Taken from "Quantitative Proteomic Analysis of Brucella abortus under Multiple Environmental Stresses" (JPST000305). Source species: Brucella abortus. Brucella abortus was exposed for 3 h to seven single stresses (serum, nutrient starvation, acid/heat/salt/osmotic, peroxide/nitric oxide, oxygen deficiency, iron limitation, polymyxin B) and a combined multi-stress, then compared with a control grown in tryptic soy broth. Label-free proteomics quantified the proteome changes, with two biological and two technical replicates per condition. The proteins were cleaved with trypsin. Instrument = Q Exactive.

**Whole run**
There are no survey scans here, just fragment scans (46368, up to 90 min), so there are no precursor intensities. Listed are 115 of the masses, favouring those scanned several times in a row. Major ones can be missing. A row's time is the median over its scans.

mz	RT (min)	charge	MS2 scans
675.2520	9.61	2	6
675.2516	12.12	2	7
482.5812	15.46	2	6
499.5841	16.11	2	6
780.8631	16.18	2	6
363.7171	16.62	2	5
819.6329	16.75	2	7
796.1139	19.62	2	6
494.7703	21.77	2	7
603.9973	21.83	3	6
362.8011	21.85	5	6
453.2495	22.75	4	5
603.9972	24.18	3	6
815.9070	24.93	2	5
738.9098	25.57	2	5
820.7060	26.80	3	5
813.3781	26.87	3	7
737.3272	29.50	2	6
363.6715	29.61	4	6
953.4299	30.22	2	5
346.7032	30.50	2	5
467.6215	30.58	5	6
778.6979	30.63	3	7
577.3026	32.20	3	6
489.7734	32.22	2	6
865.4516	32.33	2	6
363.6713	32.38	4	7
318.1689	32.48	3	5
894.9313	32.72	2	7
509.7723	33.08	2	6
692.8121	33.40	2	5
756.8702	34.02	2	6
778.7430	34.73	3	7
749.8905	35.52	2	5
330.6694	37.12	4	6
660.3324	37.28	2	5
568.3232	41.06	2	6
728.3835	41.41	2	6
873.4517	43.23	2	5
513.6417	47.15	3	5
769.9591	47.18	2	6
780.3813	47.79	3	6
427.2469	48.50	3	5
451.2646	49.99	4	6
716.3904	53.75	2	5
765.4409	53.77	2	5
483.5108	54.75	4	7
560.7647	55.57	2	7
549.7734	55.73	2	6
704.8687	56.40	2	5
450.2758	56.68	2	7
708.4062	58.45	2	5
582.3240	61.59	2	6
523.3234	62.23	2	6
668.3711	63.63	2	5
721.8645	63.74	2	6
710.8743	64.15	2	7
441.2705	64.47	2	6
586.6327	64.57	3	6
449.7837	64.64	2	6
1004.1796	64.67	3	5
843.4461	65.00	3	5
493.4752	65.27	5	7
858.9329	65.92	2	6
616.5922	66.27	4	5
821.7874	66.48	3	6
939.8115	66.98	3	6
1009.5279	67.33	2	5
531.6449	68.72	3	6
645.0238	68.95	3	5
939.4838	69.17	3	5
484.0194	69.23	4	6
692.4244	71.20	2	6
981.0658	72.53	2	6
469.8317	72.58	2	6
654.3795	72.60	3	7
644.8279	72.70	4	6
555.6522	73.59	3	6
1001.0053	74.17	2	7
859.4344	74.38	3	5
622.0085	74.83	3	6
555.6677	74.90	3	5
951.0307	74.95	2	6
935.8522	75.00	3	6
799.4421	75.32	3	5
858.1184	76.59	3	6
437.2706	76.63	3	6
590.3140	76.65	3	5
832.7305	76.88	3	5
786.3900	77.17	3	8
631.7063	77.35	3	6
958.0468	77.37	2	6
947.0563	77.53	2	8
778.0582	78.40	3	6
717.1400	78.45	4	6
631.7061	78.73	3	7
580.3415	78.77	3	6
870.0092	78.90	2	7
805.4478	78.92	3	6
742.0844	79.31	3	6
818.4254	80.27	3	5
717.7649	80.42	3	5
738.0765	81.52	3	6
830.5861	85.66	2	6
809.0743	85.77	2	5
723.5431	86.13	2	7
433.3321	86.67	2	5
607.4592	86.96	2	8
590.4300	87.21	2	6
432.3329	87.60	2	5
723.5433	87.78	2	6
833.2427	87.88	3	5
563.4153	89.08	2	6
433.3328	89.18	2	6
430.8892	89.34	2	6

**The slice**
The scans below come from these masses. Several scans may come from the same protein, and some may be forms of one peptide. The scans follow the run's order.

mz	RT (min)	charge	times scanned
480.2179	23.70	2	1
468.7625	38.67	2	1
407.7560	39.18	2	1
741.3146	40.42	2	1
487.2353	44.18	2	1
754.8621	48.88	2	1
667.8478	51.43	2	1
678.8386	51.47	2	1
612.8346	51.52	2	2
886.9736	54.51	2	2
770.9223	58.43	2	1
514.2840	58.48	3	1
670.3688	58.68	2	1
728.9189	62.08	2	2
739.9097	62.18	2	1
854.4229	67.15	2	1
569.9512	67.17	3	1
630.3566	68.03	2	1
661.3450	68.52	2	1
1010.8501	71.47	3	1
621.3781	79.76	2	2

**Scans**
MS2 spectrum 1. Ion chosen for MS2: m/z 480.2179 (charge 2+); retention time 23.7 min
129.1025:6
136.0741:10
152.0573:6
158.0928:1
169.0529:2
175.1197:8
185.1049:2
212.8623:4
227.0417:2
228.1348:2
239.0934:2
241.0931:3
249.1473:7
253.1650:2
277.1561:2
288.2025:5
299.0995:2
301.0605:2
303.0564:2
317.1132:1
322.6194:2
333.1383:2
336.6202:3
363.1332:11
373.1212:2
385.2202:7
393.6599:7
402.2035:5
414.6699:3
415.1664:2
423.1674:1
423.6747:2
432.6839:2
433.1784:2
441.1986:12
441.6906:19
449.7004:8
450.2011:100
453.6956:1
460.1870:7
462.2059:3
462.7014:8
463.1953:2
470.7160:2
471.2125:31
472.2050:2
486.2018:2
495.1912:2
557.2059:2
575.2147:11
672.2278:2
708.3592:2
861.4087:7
Likeliest peptide: no peptide assigned

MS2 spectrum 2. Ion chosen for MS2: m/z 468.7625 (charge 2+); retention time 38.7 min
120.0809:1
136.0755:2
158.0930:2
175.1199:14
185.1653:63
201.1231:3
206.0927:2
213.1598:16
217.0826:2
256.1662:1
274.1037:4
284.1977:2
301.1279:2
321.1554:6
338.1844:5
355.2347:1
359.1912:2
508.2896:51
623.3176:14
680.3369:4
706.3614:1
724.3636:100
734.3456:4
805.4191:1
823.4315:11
Likeliest peptide: LVTDGLYR [0.99]
Source protein: Isoprenylcysteine carboxyl methyltransferase (BruAb2_0922, Q576X6)
Peak labels:
- 136.0755: Imm-Y
- 158.0930: y1-NH3+
- 175.1199: y1+
- 185.1653: a2+
- 201.1231: int VT
- 213.1598: b2+
- 217.0826: int TD
- 274.1037: int TDG
- 321.1554: y2-NH3+
- 338.1844: y2+
- 508.2896: y4+
- 623.3176: y5+
- 706.3614: y6-H2O+
- 724.3636: y6+
- 805.4191: y7-H2O+
- 823.4315: y7+

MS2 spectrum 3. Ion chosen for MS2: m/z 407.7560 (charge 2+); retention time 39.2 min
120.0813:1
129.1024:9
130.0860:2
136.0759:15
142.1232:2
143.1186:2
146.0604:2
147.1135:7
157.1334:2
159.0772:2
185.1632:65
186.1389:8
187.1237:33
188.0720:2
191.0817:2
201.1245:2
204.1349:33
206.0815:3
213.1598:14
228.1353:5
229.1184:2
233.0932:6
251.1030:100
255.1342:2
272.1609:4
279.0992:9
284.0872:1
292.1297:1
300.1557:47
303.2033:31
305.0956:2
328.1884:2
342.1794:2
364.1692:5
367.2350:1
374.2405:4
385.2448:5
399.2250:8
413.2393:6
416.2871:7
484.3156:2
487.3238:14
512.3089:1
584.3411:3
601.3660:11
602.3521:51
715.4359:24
Likeliest peptide: VLDALVGK [0.99]
Source protein: ATP-dependent protease ATPase subunit HslU (hslU, Q57AH9)
Peak labels:
- 129.1024: y1-H2O+
- 130.0860: y1-NH3+
- 147.1135: y1+
- 185.1632: a2+
- 201.1245: int LD-CO
- 204.1349: y2+
- 213.1598: b2+
- 229.1184: int LD
- 300.1557: int LDA
- 303.2033: y3+
- 328.1884: b3+
- 399.2250: b4+
- 413.2393: int LDAL
- 416.2871: y4+
- 484.3156: a5+
- 487.3238: y5+
- 512.3089: b5+
- 584.3411: y6-H2O+
- 602.3521: y6+
- 715.4359: y7+

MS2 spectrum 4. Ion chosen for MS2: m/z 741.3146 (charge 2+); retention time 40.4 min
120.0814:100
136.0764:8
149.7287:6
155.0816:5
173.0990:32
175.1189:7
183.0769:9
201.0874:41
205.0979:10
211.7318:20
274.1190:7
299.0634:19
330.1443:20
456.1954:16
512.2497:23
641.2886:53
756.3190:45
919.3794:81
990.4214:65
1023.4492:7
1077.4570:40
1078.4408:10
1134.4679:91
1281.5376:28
Likeliest peptide: EAFGSAYDEYSSR [0.99]
Source protein: Isoprenylcysteine carboxyl methyltransferase (BruAb2_0922, Q576X6)
Peak labels:
- 120.0814: Imm-F
- 136.0764: Imm-Y
- 175.1189: y1+
- 183.0769: b2-H2O+
- 201.0874: b2+
- 205.0979: int FG
- 330.1443: b3-H2O+
- 512.2497: y4+
- 641.2886: y5+
- 756.3190: y6+
- 919.3794: y7+
- 990.4214: y8+
- 1077.4570: y9+
- 1134.4679: y10+
- 1281.5376: y11+

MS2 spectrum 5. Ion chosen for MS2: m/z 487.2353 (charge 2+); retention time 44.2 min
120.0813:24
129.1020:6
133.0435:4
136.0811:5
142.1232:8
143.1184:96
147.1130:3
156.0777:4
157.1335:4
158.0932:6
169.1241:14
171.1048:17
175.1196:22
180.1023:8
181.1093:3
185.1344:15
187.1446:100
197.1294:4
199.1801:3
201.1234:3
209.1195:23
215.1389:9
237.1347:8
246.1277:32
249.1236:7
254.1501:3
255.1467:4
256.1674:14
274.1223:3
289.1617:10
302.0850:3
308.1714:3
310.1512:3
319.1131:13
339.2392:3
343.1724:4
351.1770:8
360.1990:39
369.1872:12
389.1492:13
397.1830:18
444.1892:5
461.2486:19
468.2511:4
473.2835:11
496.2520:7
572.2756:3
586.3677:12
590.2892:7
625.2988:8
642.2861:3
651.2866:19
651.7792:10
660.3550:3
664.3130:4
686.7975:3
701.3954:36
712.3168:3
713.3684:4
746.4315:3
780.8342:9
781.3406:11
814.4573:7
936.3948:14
Likeliest peptide: unassigned

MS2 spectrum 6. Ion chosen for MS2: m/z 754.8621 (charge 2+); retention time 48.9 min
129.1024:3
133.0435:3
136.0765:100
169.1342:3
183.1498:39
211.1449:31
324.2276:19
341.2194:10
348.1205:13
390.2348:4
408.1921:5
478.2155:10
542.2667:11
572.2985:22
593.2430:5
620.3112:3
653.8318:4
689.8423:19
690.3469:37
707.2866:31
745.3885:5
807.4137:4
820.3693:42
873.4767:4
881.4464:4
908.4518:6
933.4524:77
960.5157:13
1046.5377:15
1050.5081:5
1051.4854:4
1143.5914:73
Likeliest peptide: DSYPILINDESDK [0.99]
Source protein: ATP-dependent protease ATPase subunit HslU (hslU, Q57AH9)
Peak labels:
- 129.1024: y1-H2O+
- 136.0765: Imm-Y
- 183.1498: int PI-CO
- 211.1449: int PI
- 324.2276: int PIL
- 341.2194: int LIN
- 348.1205: b3-H2O+
- 478.2155: y4+
- 572.2985: y10++
- 593.2430: y5+
- 653.8318: y11++
- 707.2866: y6+
- 820.3693: y7+
- 933.4524: y8+
- 1046.5377: y9+
- 1143.5914: y10+

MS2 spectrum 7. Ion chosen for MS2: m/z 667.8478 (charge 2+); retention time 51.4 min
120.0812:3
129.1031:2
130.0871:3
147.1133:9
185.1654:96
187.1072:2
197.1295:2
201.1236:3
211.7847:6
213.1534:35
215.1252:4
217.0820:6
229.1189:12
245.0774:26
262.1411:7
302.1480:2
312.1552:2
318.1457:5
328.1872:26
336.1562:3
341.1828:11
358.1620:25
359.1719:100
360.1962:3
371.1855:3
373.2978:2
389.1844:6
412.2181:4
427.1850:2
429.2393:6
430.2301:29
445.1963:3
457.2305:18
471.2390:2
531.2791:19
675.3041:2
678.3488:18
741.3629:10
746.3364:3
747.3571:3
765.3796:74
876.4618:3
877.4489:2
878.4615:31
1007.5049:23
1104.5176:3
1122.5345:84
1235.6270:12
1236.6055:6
Likeliest peptide: VLDEISFTAPDK [0.99]
Source protein: ATP-dependent protease ATPase subunit HslU (hslU, Q57AH9)
Peak labels:
- 120.0812: Imm-F
- 129.1031: y1-H2O+
- 130.0871: y1-NH3+
- 147.1133: y1+
- 185.1654: a2+
- 201.1236: int IS
- 217.0820: int DE-CO
- 229.1189: int LD
- 245.0774: int DE
- 262.1411: y2+
- 318.1457: int SFT-H2O
- 328.1872: b3+
- 336.1562: int SFT
- 341.1828: y3-H2O+
- 358.1620: int LDE
- 412.2181: y4-H2O+
- 430.2301: y4+
- 445.1963: int DEIS
- 457.2305: b4+
- 531.2791: y5+
- 678.3488: y6+
- 765.3796: y7+
- 878.4615: y8+
- 1007.5049: y9+
- 1104.5176: y10-H2O+
- 1122.5345: y10+
- 1235.6270: y11+

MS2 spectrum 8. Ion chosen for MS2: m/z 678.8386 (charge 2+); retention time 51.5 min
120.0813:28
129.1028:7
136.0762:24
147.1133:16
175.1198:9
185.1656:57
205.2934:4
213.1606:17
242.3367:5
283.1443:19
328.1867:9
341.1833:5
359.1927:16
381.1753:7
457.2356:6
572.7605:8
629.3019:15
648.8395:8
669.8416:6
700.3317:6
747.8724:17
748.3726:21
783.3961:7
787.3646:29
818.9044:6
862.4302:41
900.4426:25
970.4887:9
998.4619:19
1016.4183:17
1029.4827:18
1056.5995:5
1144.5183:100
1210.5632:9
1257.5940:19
Compared with scan 7, this peptide measures about 21.98 Da heavier. Shared peaks include scan 7's b3+, b4+ and y1+. Shifted by that mass: scan 7's y6+ to 700.3317, y7+ to 787.3646, y8+ to 900.4426, y9+ to 1029.4827, y10+ to 1144.5183.
Likeliest peptide: VLDEISFTAPDK, carrying a sodium ion in place of a proton (+21.982 Da) at an undetermined site [0.90]
Source protein: ATP-dependent protease ATPase subunit HslU (hslU, Q57AH9)
Peak labels:
- 120.0813: Imm-F
- 129.1028: y1-H2O+
- 147.1133: y1+
- 185.1656: a2+
- 213.1606: b2+
- 328.1867: b3+
- 381.1753: y3+
- 457.2356: b4+
- 572.7605: y10++
- 629.3019: y11++
- 669.8416: precursor-H2O++
- 700.3317: y6+
- 787.3646: y7+
- 900.4426: y8+
- 1029.4827: y9+
- 1144.5183: y10+
- 1210.5632: b11+
- 1257.5940: y11+

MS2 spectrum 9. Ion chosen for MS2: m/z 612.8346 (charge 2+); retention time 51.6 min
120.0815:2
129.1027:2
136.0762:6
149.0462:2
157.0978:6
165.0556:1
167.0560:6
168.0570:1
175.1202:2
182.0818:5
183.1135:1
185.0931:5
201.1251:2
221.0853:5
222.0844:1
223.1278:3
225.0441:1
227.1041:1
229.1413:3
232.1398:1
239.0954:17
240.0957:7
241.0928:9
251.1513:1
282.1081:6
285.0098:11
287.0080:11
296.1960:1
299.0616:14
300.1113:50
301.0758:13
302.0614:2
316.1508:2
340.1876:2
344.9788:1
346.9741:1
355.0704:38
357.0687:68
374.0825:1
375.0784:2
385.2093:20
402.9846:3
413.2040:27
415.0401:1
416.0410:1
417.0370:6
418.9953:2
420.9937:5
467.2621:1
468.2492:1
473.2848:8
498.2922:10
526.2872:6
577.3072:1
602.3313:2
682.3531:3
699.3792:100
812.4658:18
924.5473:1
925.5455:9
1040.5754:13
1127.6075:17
Likeliest peptide: PSDLLPELQGR [0.99]
Source protein: ATP-dependent protease ATPase subunit HslU (hslU, Q57AH9)
Peak labels:
- 157.0978: a2+
- 175.1202: y1+
- 185.0931: b2+
- 232.1398: y2+
- 282.1081: b3-H2O+
- 316.1508: int SDL
- 340.1876: int LPE
- 385.2093: a4+
- 413.2040: b4+
- 468.2492: int PELQ
- 473.2848: y4+
- 498.2922: a5+
- 526.2872: b5+
- 602.3313: y5+
- 682.3531: y6-NH3+
- 699.3792: y6+
- 812.4658: y7+
- 925.5455: y8+
- 1040.5754: y9+
- 1127.6075: y10+

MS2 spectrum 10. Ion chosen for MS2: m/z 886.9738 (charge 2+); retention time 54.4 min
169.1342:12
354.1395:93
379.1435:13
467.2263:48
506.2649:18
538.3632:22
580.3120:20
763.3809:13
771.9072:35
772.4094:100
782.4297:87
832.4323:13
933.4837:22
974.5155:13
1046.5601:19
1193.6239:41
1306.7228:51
Likeliest peptide: TDHILFITSGAFHVSK [0.90]
Source protein: ATP-dependent protease ATPase subunit HslU (hslU, Q57AH9)
Peak labels:
- 354.1395: b3+
- 467.2263: b4+
- 580.3120: b5+
- 832.4323: y8+
- 933.4837: y9+
- 1046.5601: y10+
- 1193.6239: y11+
- 1306.7228: y12+

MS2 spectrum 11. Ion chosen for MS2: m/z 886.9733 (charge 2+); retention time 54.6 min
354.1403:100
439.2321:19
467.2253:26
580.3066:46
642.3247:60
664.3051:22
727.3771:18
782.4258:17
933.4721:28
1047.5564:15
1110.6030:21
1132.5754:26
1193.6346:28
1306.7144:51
The same precursor as scan 10 and at about the same time. Shared peaks include that scan's b3+, b4+, b5+, y9+, y11+ and y12+.
Likeliest peptide: TDHILFITSGAFHVSK [0.90]
Source protein: ATP-dependent protease ATPase subunit HslU (hslU, Q57AH9)
Peak labels:
- 354.1403: b3+
- 439.2321: a4+
- 467.2253: b4+
- 580.3066: b5+
- 727.3771: b6+
- 933.4721: y9+
- 1193.6346: y11+
- 1306.7144: y12+

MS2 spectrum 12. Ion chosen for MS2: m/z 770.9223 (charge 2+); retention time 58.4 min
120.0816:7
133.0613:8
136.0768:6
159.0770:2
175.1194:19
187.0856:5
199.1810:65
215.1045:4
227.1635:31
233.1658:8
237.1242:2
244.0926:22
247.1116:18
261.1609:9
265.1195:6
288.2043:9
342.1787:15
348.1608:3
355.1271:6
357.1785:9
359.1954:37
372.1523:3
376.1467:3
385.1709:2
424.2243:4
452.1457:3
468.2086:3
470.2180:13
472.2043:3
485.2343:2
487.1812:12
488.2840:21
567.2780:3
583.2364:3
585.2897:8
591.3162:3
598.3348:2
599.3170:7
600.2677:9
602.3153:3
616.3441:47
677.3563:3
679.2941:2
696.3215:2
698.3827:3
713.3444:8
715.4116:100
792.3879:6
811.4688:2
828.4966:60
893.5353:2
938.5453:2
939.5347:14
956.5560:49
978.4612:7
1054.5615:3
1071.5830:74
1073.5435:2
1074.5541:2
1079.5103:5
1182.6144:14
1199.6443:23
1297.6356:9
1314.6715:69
Likeliest peptide: LLDQDQIVQEALR [0.99]
Source protein: ATP-dependent protease ATPase subunit HslU (hslU, Q57AH9)
Peak labels:
- 175.1194: y1+
- 199.1810: a2+
- 244.0926: int DQ
- 288.2043: y2+
- 357.1785: int LDQ
- 372.1523: int QDQ
- 472.2043: int LDQD
- 485.2343: int QDQI
- 487.1812: int DQDQ
- 488.2840: y4+
- 567.2780: b5-H2O+
- 585.2897: b5+
- 591.3162: y10-H2O++
- 598.3348: y5-H2O+
- 599.3170: y5-NH3+
- 616.3441: y5+
- 696.3215: b6-NH3+
- 698.3827: y6-NH3+
- 713.3444: b6+
- 715.4116: y6+
- 811.4688: y7-NH3+
- 828.4966: y7+
- 938.5453: y8-H2O+
- 939.5347: y8-NH3+
- 956.5560: y8+
- 1054.5615: y9-NH3+
- 1071.5830: y9+
- 1182.6144: b10+
- 1199.6443: y10+
- 1297.6356: y11-NH3+
- 1314.6715: y11+

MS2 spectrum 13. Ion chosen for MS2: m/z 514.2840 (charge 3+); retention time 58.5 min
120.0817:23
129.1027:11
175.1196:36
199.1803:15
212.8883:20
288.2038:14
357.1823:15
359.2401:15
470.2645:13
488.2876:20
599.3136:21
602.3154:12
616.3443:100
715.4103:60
Same neutral mass as scan 12, at another charge and at about the same time. The peaks in common include that scan's y1+, y2+, y4+, y5+ and y6+.
Likeliest peptide: LLDQDQIVQEALR [0.99]
Source protein: ATP-dependent protease ATPase subunit HslU (hslU, Q57AH9)
Peak labels:
- 175.1196: y1+
- 199.1803: a2+
- 288.2038: y2+
- 359.2401: y3+
- 470.2645: b4+
- 488.2876: y4+
- 599.3136: y5-NH3+
- 616.3443: y5+
- 715.4103: y6+

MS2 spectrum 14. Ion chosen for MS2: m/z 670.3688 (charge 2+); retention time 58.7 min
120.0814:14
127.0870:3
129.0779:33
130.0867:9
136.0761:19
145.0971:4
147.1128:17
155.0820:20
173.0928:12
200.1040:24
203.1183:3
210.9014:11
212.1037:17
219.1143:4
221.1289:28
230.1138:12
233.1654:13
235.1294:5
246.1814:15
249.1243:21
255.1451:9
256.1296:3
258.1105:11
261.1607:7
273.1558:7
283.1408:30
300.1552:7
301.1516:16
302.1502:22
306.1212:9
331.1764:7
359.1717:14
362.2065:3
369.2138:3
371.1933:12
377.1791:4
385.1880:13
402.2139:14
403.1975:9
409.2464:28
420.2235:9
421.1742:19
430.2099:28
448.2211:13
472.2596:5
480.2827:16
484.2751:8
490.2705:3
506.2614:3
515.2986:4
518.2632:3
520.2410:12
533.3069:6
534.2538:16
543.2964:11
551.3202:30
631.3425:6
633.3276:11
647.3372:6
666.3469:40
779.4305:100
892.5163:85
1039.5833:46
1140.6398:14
Likeliest peptide: AGATFIIDAAYVK [0.99]
Source protein: ATP-dependent protease ATPase subunit HslU (hslU, Q57AH9)
Peak labels:
- 120.0814: Imm-F
- 130.0867: y1-NH3+
- 136.0761: Imm-Y
- 145.0971: int AT-CO
- 147.1128: y1+
- 155.0820: int AT-H2O
- 173.0928: int AT
- 200.1040: b3+
- 212.1037: int GAT-H2O
- 221.1289: int TF-CO
- 230.1138: int GAT
- 233.1654: int FI-CO
- 246.1814: y2+
- 249.1243: int TF
- 258.1105: int DAA
- 261.1607: int FI
- 273.1558: a4+
- 283.1408: b4-H2O+
- 300.1552: int IDA
- 301.1516: b4+
- 362.2065: int TFI
- 371.1933: int IDAA
- 409.2464: y3+
- 420.2235: a5+
- 421.1742: int DAAY
- 430.2099: b5-H2O+
- 448.2211: b5+
- 480.2827: y4+
- 543.2964: b6-H2O+
- 551.3202: y5+
- 666.3469: y6+
- 779.4305: y7+
- 892.5163: y8+
- 1039.5833: y9+
- 1140.6398: y10+

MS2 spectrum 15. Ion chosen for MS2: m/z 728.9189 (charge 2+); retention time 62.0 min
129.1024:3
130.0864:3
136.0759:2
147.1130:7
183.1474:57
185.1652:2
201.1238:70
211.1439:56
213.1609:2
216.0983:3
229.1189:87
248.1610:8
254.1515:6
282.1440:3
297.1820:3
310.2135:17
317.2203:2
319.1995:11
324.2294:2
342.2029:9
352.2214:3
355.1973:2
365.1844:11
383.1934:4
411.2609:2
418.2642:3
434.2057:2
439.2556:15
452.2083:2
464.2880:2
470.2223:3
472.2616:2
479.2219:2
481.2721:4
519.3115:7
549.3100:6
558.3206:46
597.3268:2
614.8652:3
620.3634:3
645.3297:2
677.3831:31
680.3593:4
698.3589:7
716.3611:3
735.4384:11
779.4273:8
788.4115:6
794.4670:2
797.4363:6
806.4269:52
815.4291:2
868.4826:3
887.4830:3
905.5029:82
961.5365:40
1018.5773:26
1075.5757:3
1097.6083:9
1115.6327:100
Likeliest peptide: DLLPLVEGTTVATK [0.99]
Source protein: ATP-dependent protease ATPase subunit HslU (hslU, Q57AH9)
Peak labels:
- 129.1024: y1-H2O+
- 130.0864: y1-NH3+
- 147.1130: y1+
- 185.1652: int LV-CO
- 201.1238: a2+
- 211.1439: int LP
- 213.1609: int LV
- 229.1189: b2+
- 248.1610: y2+
- 310.2135: int PLV
- 319.1995: y3+
- 324.2294: int LLP
- 342.2029: b3+
- 411.2609: a4+
- 418.2642: y4+
- 439.2556: b4+
- 519.3115: y5+
- 549.3100: y11-H2O++
- 558.3206: y11++
- 597.3268: int PLVEGT
- 614.8652: y12++
- 620.3634: y6+
- 677.3831: y7+
- 788.4115: y8-H2O+
- 806.4269: y8+
- 887.4830: y9-H2O+
- 905.5029: y9+
- 1018.5773: y10+
- 1115.6327: y11+

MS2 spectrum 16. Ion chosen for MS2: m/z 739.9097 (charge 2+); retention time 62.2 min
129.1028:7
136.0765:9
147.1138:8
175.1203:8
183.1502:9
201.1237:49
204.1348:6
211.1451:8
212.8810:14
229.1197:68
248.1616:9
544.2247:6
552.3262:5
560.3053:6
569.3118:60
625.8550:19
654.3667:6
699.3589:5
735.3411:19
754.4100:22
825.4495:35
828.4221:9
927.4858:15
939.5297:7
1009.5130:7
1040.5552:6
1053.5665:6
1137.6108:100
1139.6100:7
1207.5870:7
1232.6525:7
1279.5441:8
Compared with scan 15, the neutral mass is about 21.98 Da heavier. Shared peaks include scan 15's b2+, y1+ and y2+. Shifted by that mass, divided by the ion's charge: scan 15's y8+ to 828.4221, y9+ to 927.4858, y10+ to 1040.5552, y11+ to 1137.6108, y11++ to 569.3118.
Likeliest peptide: DLLPLVEGTTVATK with a sodium ion in place of a proton (+21.982 Da); the site is not settled [0.90]
Source protein: ATP-dependent protease ATPase subunit HslU (hslU, Q57AH9)
Peak labels:
- 129.1028: y1-H2O+
- 147.1138: y1+
- 183.1502: int LP-CO
- 201.1237: a2+
- 211.1451: int LP
- 229.1197: b2+
- 248.1616: y2+
- 560.3053: y11-H2O++
- 569.3118: y11++
- 625.8550: y12++
- 828.4221: y8+
- 927.4858: y9+
- 1040.5552: y10+
- 1137.6108: y11+

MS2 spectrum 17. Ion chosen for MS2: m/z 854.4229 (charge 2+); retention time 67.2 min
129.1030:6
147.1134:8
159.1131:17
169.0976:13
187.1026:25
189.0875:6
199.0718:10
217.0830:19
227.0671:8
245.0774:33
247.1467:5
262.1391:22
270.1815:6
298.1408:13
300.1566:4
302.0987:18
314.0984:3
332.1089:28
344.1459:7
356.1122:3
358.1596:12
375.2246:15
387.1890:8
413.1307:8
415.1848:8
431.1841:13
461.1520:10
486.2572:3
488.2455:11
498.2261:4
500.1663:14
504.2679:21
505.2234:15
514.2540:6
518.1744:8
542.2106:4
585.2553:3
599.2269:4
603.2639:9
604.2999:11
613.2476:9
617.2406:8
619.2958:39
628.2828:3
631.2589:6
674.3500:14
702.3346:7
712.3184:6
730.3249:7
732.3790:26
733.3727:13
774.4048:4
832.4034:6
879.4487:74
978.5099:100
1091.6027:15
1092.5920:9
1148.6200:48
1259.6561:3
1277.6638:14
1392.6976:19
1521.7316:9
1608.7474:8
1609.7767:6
Likeliest peptide: VSEDEGIVFIDEIDK [0.99]
Source protein: ATP-dependent protease ATPase subunit HslU (hslU, Q57AH9)
Peak labels:
- 129.1030: y1-H2O+
- 147.1134: y1+
- 159.1131: a2+
- 169.0976: b2-H2O+
- 189.0875: int SE-CO
- 199.0718: int SE-H2O
- 217.0830: int SE
- 227.0671: int ED-H2O
- 245.0774: int ED
- 247.1467: int VF
- 262.1391: y2+
- 270.1815: int GIV
- 298.1408: b3-H2O+
- 300.1566: int EGI
- 302.0987: int DEG
- 314.0984: int SED-H2O
- 332.1089: int SED
- 358.1596: int IDE
- 375.2246: y3+
- 415.1848: int DEGI
- 431.1841: b4+
- 461.1520: int SEDE
- 486.2572: y4-H2O+
- 504.2679: y4+
- 542.2106: b5-H2O+
- 599.2269: b6-H2O+
- 617.2406: b6+
- 619.2958: y5+
- 702.3346: a7+
- 712.3184: b7-H2O+
- 730.3249: b7+
- 732.3790: y6+
- 879.4487: y7+
- 978.5099: y8+
- 1091.6027: y9+
- 1148.6200: y10+
- 1259.6561: y11-H2O+
- 1277.6638: y11+
- 1392.6976: y12+
- 1521.7316: y13+
- 1608.7474: y14+

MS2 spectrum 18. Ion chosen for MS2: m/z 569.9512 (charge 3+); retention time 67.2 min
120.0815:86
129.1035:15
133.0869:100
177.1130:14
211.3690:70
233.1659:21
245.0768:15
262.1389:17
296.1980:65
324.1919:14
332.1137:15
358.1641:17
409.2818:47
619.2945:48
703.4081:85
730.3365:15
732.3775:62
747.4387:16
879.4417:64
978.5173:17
The same neutral mass as scan 17, in a different charge state and at about the same time. Shared peaks include that scan's b7+, y2+, y5+, y6+, y7+ and y8+.
Likeliest peptide: VSEDEGIVFIDEIDK [0.90]
Source protein: ATP-dependent protease ATPase subunit HslU (hslU, Q57AH9)
Peak labels:
- 120.0815: Imm-F
- 129.1035: y1-H2O+
- 262.1389: y2+
- 358.1641: int IDE
- 619.2945: y5+
- 730.3365: b7+
- 732.3775: y6+
- 879.4417: y7+
- 978.5173: y8+

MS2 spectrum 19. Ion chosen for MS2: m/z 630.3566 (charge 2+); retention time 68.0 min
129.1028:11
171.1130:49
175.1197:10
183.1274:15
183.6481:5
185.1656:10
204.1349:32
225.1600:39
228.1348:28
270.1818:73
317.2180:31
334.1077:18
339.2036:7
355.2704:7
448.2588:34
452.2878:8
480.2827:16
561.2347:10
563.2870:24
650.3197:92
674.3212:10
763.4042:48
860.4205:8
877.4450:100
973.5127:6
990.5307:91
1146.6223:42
Likeliest peptide: IGVLNISDMLGK [0.99]
Source protein: ATP-dependent protease ATPase subunit HslU (hslU, Q57AH9)
Peak labels:
- 129.1028: y1-H2O+
- 171.1130: b2+
- 204.1349: y2+
- 228.1348: int LN
- 270.1818: b3+
- 317.2180: y3+
- 334.1077: int SDM
- 448.2588: y4+
- 480.2827: b5-NH3+
- 563.2870: y5+
- 650.3197: y6+
- 763.4042: y7+
- 860.4205: y8-NH3+
- 877.4450: y8+
- 973.5127: y9-NH3+
- 990.5307: y9+
- 1146.6223: y11+

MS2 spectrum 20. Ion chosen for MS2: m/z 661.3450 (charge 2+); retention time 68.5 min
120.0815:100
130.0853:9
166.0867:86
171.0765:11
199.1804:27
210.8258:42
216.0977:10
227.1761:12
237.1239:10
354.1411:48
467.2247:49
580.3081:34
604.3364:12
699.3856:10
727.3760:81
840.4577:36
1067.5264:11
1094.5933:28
Against scan 11, the neutral mass is about 451.26 Da lighter. The peaks in common include that scan's b3+, b4+, b5+ and b6+.
Likeliest peptide: TDHILFITSGAF [0.99]
Source protein: ATP-dependent protease ATPase subunit HslU (hslU, Q57AH9)
Peak labels:
- 120.0815: Imm-F
- 166.0867: y1+
- 199.1804: int IL-CO
- 216.0977: int SGA
- 227.1761: int IL
- 237.1239: y2+
- 354.1411: b3+
- 467.2247: b4+
- 580.3081: b5+
- 699.3856: a6+
- 727.3760: b6+
- 840.4577: b7+

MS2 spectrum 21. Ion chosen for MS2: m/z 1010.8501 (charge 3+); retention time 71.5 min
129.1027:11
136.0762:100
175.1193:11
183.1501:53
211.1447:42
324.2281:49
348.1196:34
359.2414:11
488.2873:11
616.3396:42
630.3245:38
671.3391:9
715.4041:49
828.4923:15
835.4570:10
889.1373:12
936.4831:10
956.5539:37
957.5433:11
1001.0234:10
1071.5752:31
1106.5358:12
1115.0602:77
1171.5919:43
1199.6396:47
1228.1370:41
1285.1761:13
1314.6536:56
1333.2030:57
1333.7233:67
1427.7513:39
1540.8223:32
Against scan 13, this peptide measures about 1489.70 Da heavier. Shared peaks include that scan's y1+, y3+, y4+, y5+ and y6+.
Likeliest peptide: DSYPILINDESDKLLDQDQIVQEALR [0.99]
Source protein: ATP-dependent protease ATPase subunit HslU (hslU, Q57AH9)
Peak labels:
- 136.0762: Imm-Y
- 175.1193: y1+
- 183.1501: int PI-CO
- 211.1447: int PI
- 324.2281: int PIL
- 348.1196: b3-H2O+
- 359.2414: y3+
- 488.2873: y4+
- 616.3396: y5+
- 671.3391: b6-H2O+
- 715.4041: y6+
- 828.4923: y7+
- 889.1373: y23+++
- 956.5539: y8+
- 1071.5752: y9+
- 1106.5358: y19-NH3++
- 1115.0602: y19++
- 1171.5919: y20++
- 1199.6396: y10+
- 1228.1370: y21++
- 1314.6536: y11+
- 1333.2030: y23++
- 1427.7513: y12+
- 1540.8223: y13+

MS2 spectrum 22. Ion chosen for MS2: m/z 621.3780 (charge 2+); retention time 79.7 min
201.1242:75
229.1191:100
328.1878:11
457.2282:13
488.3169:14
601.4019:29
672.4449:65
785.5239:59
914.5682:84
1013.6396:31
Likeliest peptide: DLVEIAITLVR [0.99]
Source protein: ATP-dependent protease ATPase subunit HslU (hslU, Q57AH9)
Peak labels:
- 201.1242: a2+
- 229.1191: b2+
- 328.1878: b3+
- 457.2282: b4+
- 488.3169: y4+
- 601.4019: y5+
- 672.4449: y6+
- 785.5239: y7+
- 914.5682: y8+
- 1013.6396: y9+

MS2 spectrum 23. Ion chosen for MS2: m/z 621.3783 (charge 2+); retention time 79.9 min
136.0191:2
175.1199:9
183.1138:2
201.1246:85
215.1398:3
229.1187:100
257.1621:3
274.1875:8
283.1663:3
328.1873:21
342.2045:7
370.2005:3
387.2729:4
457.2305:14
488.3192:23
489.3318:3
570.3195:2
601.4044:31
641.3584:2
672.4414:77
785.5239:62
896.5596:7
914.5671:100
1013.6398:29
The same precursor as scan 22 and at about the same time. Recurring here: scan 22's b3+, b4+, y4+, y5+, y6+, y7+, y8+ and y9+.
Likeliest peptide: DLVEIAITLVR [0.99]
Source protein: ATP-dependent protease ATPase subunit HslU (hslU, Q57AH9)
Peak labels:
- 175.1199: y1+
- 201.1246: a2+
- 215.1398: int IT
- 229.1187: b2+
- 257.1621: y2-NH3+
- 274.1875: y2+
- 328.1873: b3+
- 342.2045: int LVE
- 387.2729: y3+
- 457.2305: b4+
- 488.3192: y4+
- 570.3195: b5+
- 601.4044: y5+
- 641.3584: b6+
- 672.4414: y6+
- 785.5239: y7+
- 896.5596: y8-H2O+
- 914.5671: y8+
- 1013.6398: y9+

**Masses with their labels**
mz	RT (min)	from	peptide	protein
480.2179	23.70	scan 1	no label	-
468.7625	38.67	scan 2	LVTDGLYR	Isoprenylcysteine carboxyl methyltransferase (Q576X6)
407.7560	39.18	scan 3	VLDALVGK	hslU
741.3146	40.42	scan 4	EAFGSAYDEYSSR	Isoprenylcysteine carboxyl methyltransferase (Q576X6)
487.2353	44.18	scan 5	no label	-
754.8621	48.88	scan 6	DSYPILINDESDK	hslU
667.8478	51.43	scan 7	VLDEISFTAPDK	hslU
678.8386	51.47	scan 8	VLDEISFTAPDK with a sodium ion in place of a proton (+21.982 Da); the site is not settled	hslU
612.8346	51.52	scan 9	PSDLLPELQGR	hslU
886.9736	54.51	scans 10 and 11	TDHILFITSGAFHVSK	hslU
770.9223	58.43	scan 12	LLDQDQIVQEALR	hslU
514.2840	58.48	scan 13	LLDQDQIVQEALR	hslU
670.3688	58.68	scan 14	AGATFIIDAAYVK	hslU
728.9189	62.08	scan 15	DLLPLVEGTTVATK	hslU
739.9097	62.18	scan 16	DLLPLVEGTTVATK with a sodium ion in place of a proton (+21.982 Da); the site is not settled	hslU
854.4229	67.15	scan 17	VSEDEGIVFIDEIDK	hslU
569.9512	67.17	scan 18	VSEDEGIVFIDEIDK	hslU
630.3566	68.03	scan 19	IGVLNISDMLGK	hslU
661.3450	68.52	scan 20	TDHILFITSGAF	hslU
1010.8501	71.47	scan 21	DSYPILINDESDKLLDQDQIVQEALR	hslU
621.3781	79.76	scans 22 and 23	DLVEIAITLVR	hslU

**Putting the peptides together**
- Scans 2 and 4: 2 peptides of Isoprenylcysteine carboxyl methyltransferase (BruAb2_0922, Q576X6). These scans cover residues 115-122 and 173-185 of its 194 residues.
- Scans 3, 6, 7, 8, 9, 10, 11, 12, 13, 14, 15, 16, 17, 18, 19, 20, 21, 22 and 23: 13 peptides of ATP-dependent protease ATPase subunit HslU (hslU, Q57AH9). These scans cover residues 102-112, 131-138, 185-196, 211-251, 271-284, 290-316 and 393-417 of its 434 residues.